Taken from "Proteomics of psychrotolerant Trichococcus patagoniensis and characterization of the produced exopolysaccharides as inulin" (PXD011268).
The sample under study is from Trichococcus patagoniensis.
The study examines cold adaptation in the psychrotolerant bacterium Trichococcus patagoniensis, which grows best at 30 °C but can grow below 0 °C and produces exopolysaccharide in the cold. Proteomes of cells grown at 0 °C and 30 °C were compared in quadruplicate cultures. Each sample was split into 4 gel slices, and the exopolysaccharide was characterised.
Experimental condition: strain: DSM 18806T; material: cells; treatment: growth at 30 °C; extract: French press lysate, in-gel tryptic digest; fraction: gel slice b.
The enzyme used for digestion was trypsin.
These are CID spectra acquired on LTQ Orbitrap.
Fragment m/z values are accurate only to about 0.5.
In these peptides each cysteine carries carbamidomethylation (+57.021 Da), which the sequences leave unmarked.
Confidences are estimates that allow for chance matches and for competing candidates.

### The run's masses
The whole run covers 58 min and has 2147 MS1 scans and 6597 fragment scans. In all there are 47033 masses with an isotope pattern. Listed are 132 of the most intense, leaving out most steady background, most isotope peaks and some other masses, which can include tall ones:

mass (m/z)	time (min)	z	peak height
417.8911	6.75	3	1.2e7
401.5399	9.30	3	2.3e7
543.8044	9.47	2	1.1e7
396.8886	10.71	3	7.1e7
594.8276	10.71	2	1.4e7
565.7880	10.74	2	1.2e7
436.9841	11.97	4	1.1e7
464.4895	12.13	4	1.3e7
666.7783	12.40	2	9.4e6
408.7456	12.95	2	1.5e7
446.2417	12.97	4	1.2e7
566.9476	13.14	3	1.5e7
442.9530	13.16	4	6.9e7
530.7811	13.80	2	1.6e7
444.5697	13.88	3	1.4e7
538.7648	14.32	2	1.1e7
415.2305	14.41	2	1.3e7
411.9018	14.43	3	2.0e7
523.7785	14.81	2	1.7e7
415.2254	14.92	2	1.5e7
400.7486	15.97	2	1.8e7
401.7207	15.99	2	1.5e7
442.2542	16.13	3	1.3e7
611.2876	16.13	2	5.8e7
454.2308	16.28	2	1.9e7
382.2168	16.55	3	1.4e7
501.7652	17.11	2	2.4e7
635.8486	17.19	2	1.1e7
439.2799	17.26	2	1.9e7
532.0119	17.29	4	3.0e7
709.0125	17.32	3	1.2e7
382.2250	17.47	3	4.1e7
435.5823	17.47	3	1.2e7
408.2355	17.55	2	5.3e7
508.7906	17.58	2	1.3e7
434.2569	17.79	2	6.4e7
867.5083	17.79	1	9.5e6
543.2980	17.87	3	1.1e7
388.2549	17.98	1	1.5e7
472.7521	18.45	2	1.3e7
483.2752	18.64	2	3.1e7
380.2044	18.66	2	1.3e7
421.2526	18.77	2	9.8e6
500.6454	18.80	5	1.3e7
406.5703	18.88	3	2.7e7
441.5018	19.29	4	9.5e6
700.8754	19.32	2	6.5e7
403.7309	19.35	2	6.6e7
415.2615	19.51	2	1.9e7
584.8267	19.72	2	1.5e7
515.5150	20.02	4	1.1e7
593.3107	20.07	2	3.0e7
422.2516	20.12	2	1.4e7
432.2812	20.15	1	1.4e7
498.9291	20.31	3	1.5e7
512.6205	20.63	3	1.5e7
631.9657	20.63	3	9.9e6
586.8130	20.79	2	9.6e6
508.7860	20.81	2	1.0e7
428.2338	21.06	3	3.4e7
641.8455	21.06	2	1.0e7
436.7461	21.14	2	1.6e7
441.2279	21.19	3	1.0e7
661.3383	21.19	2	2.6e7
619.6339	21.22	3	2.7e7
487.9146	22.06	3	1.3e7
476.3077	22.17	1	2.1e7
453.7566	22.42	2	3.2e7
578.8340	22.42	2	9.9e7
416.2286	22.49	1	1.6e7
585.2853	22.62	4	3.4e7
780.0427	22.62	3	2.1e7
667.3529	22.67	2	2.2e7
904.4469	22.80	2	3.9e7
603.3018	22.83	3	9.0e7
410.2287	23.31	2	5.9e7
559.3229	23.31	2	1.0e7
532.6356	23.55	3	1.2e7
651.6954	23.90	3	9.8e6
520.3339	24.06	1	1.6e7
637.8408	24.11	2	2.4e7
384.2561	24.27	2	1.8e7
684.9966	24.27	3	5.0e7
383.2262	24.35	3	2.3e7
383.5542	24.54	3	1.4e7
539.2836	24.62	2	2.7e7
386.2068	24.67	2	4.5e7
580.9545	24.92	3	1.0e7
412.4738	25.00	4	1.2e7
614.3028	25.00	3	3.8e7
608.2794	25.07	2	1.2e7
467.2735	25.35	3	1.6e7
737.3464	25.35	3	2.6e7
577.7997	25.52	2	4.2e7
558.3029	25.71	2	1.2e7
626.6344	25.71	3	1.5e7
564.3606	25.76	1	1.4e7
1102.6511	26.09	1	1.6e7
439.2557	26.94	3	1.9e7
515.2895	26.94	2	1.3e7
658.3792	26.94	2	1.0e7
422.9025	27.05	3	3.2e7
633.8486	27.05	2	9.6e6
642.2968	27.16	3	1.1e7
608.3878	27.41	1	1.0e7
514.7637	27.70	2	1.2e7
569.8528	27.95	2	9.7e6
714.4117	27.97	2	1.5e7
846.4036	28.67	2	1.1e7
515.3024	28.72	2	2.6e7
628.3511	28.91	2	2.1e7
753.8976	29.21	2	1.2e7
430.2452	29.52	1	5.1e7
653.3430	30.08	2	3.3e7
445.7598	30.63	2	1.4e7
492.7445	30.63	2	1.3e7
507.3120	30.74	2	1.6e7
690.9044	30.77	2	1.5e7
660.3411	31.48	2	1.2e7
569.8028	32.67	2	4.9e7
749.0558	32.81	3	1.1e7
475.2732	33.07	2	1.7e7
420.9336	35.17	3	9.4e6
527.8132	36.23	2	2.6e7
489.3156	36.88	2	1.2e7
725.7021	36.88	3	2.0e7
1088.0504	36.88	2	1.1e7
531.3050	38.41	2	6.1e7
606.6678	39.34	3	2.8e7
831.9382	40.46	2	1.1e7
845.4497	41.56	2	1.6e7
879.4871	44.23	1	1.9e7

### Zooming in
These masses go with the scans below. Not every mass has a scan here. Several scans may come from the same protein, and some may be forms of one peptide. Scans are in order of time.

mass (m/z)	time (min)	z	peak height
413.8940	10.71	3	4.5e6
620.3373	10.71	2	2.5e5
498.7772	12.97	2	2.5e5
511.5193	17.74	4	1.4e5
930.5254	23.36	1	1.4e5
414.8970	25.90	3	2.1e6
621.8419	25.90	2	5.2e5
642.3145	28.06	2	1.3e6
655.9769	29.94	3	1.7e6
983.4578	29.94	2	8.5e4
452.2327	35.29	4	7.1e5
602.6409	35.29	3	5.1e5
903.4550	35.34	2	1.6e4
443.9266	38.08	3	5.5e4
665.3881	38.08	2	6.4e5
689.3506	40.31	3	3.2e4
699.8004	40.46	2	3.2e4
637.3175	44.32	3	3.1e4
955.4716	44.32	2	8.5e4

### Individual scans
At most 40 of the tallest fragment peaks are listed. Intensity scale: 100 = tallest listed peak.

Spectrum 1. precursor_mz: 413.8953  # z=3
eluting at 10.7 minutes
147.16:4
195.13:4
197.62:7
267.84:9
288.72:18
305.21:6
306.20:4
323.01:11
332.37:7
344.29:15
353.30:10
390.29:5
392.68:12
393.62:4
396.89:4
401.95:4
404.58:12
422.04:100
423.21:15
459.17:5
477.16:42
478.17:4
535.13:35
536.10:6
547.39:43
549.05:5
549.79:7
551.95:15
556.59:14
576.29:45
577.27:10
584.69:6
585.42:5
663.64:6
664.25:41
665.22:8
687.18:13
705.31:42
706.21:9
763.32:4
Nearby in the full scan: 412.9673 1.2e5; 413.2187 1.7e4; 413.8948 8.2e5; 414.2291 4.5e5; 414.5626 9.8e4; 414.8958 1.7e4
Candidate peptides:
- HGQVLEVSKDK (confident)
What each peak is:
147.16  y1
477.16  y4
576.29  y5
288.72  y5++
705.31  y6
353.30  y6++
551.95  y10++
195.13  b2
323.01  b3
422.04  b4
535.13  b5
664.25  b6
763.32  b7
547.39  b10++
344.29  y6-H2O++
423.21  b4 isotope
478.17  y4 isotope
536.10  b5 isotope
577.27  y5 isotope
665.22  b6 isotope
706.21  y6 isotope

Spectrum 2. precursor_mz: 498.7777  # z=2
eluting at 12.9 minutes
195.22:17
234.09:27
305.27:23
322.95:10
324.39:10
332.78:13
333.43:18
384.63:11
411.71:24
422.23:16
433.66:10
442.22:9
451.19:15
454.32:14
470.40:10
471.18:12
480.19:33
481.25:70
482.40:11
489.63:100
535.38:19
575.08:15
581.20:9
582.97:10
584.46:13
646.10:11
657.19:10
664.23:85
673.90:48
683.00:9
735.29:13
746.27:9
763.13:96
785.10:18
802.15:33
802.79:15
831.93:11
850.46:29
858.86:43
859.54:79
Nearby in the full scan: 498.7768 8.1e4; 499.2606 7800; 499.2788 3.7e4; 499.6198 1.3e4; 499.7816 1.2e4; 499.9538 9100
Against scan 1, the neutral mass is about 243.12 Da lighter. Shared peaks include that scan's b2, b3, b4, b5 and b6. Shifted by that mass: scan 1's y4 to 234.09 (y2 here).
Candidate peptides:
- HGQVLEVSK (confident)
What each peak is:
234.09  y2
802.15  y7
859.54  y8
195.22  b2
322.95  b3
422.23  b4
535.38  b5
664.23  b6
850.46  b8
305.27  b3-H2O
489.63  prec-H2O++

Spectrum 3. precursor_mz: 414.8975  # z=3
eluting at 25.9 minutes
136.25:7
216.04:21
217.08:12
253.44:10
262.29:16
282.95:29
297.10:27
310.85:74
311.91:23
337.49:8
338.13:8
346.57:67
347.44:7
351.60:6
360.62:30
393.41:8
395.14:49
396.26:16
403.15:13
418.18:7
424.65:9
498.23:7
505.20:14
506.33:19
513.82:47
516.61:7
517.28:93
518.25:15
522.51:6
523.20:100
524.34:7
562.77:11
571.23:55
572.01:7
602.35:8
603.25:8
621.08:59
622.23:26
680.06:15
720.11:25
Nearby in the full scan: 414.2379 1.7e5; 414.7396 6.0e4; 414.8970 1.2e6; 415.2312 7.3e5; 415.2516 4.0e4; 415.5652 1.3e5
Candidate peptides:
- TDKLYVQFTK (confident)
What each peak is:
395.14  y3
523.20  y4
262.29  y4++
393.41  y6++
513.82  y8++
571.23  y9++
621.08  b5
720.11  b6
360.62  b6++
424.65  b7++
498.23  b8++
351.60  b6-H2O++
396.26  y3 isotope
524.34  y4 isotope

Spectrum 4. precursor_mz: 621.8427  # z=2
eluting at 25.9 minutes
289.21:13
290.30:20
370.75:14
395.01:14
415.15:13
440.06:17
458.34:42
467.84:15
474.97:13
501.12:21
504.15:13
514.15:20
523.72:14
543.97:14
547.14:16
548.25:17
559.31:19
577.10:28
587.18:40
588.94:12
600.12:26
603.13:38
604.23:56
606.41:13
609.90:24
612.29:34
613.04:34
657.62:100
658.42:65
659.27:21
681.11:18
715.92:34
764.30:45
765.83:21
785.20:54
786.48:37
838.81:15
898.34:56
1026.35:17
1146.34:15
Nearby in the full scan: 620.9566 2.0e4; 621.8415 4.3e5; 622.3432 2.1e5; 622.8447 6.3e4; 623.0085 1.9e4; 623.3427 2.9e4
Candidate peptides:
- TDKLYVQFTK (confident)
What each peak is:
395.01  y3
785.20  y6
898.34  y7
1026.35  y8
458.34  b4
440.06  b4-H2O
603.13  b5-H2O
613.04  prec-H2O++

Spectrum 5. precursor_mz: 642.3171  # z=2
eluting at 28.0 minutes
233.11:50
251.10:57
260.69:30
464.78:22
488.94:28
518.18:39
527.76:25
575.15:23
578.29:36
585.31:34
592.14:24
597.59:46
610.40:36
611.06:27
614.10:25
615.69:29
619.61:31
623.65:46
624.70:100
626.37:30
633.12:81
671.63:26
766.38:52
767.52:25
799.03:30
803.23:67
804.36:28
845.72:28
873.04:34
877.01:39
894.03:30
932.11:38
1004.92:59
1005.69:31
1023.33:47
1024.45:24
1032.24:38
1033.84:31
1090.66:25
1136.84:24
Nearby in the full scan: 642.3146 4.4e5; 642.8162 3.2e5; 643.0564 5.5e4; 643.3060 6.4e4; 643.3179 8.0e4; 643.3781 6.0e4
Candidate peptides:
- M[Oxidation]IEQFTELEK (confident)
What each peak is:
766.38  y6
1023.33  y8
233.11  a2
518.18  y4 or b4
633.12  prec-H2O++
767.52  y6 isotope
1024.45  y8 isotope

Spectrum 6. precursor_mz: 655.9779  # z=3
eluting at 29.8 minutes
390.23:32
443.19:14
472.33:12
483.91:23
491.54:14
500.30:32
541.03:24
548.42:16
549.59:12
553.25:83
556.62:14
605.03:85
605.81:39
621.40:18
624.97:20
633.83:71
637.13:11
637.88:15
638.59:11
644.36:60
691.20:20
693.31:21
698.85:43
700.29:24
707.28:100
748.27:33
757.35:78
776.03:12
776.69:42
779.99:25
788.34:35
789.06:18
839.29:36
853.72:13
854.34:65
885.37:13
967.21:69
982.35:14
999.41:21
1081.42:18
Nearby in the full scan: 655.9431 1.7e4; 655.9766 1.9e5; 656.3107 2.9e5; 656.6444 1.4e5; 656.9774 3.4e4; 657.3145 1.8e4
Candidate peptides:
- RFEEEYINQGFYTNR (confident)
What each peak is:
390.23  y3
553.25  y4
700.29  y5
757.35  y6
885.37  y7
443.19  y7++
999.41  y8
500.30  y8++
556.62  y9++
638.59  y10++
691.20  b5
854.34  b6
1081.42  b8
605.03  b9++
633.83  b10++
707.28  b11++
789.06  b12++
839.29  b13++
982.35  y8-NH3
624.97  b10-H2O++
779.99  b12-H2O++

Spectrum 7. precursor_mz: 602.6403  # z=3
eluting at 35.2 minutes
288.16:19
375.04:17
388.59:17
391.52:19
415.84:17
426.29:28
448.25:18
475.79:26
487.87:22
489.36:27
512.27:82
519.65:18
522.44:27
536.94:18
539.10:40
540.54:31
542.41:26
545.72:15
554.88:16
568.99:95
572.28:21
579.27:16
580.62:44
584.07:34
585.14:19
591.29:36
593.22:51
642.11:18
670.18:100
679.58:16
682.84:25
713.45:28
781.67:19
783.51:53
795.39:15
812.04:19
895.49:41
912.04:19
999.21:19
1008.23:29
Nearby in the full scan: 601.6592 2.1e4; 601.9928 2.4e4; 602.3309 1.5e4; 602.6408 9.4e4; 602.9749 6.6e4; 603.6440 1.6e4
Candidate peptides:
- KDHAPTMNQLFAAYAK (fairly confident)
What each peak is:
670.18  y6
783.51  y7
579.27  y10++
391.52  b7++
895.49  b8
448.25  b8++
512.27  b9++
568.99  b10++
713.45  y13++ or b13++

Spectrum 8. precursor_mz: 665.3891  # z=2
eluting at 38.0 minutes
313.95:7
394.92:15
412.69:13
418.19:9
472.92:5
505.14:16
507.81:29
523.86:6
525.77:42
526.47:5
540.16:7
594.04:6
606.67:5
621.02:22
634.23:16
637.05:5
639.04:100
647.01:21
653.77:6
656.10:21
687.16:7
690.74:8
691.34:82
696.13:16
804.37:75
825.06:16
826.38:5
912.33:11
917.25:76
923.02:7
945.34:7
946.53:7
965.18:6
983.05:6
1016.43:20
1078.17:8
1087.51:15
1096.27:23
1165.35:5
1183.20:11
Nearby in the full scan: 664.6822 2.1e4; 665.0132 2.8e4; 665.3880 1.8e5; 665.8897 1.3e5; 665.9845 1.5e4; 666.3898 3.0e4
Candidate peptides:
- ELAVILGESALSK (confident)
What each peak is:
418.19  y4
505.14  y5
634.23  y6
691.34  y7
804.37  y8
917.25  y9
1016.43  y10
1087.51  y11
313.95  b3
639.04  b6
696.13  b7
912.33  b9
1096.27  b11
394.92  b4-H2O
965.18  b10-H2O
1165.35  b12-H2O
656.10  prec-H2O++

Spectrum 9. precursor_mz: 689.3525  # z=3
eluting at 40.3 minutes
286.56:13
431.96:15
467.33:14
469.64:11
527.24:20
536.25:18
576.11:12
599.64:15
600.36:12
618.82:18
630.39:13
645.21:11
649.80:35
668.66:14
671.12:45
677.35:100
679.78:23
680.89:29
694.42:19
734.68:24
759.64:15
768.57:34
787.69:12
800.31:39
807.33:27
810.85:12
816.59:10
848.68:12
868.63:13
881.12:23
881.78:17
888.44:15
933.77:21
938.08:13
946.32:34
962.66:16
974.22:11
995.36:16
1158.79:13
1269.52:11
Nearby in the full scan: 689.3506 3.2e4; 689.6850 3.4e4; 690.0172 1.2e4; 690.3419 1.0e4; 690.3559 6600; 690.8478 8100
Candidate peptides:
- RGYPGYLYTNLSTLYER (confident)
What each peak is:
467.33  y3
995.36  y8
630.39  y10++
694.42  b6
807.33  b7
536.25  b9++
649.80  b11++
800.31  b14++
946.32  b16++
759.64  y12-H2O++
677.35  b6-NH3
527.24  b9-H2O++
768.57  y12++ or y6

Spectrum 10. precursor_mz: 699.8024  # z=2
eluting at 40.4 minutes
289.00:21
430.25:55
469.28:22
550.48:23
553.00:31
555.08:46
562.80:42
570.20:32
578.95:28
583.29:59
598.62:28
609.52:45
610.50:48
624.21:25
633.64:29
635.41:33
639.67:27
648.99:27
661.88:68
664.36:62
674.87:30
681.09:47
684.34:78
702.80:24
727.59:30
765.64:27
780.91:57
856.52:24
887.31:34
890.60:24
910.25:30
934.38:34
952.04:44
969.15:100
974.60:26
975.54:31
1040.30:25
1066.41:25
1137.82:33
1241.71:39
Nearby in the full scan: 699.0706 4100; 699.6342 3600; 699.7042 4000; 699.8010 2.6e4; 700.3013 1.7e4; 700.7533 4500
Candidate peptides:
- SDMIDEFMPKGE (fairly confident)
What each peak is:
430.25  y4
952.04  y8
598.62  y10++
969.15  b8
1066.41  b9

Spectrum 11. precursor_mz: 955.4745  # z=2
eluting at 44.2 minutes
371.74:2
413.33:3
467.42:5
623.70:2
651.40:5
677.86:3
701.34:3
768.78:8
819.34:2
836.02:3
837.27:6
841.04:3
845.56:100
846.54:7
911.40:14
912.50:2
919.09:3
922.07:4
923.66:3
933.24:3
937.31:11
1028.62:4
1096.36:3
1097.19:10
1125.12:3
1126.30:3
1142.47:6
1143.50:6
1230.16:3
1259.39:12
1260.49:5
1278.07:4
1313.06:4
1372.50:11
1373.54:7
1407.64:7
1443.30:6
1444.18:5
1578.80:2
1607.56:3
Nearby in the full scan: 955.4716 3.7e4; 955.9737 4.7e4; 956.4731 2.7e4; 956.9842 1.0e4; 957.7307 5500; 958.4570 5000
Candidate peptides:
- GYPGYLYTNLSTLYER (fairly confident)
What each peak is:
467.42  y3
1096.36  y9
1259.39  y10
1372.50  y11
845.56  y14++
651.40  b6
1142.47  b10
1578.80  a14
1260.49  y10 isotope
1373.54  y11 isotope

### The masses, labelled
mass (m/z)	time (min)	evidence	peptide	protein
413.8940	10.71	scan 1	HGQVLEVSKDK	atpB
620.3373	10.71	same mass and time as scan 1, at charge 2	HGQVLEVSKDK	atpB
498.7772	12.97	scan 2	HGQVLEVSK	atpB
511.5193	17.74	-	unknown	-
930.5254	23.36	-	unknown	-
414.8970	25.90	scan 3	TDKLYVQFTK	atpB
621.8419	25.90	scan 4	TDKLYVQFTK	atpB
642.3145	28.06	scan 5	M[Oxidation]IEQFTELEK	guaA
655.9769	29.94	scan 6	RFEEEYINQGFYTNR	atpB
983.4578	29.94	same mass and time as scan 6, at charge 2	RFEEEYINQGFYTNR	atpB
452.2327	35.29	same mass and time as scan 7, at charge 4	KDHAPTMNQLFAAYAK	atpB
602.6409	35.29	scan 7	KDHAPTMNQLFAAYAK	atpB
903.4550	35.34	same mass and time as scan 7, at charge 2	KDHAPTMNQLFAAYAK	atpB
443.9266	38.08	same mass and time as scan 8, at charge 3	ELAVILGESALSK	atpB
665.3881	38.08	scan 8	ELAVILGESALSK	atpB
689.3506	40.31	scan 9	RGYPGYLYTNLSTLYER	atpB
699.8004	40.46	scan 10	SDMIDEFMPKGE	atpB
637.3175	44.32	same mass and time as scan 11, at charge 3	GYPGYLYTNLSTLYER	atpB
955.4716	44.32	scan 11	GYPGYLYTNLSTLYER	atpB

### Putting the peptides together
- Scans 1, 2, 3, 4, 6, 7, 8, 9, 10 and 11: 9 peptides of V-type ATP synthase beta chain (atpB, A0A2T5IRH0). These scans cover residues 41-51, 271-287, 363-378, 384-421 and 447-458 of its 458 residues.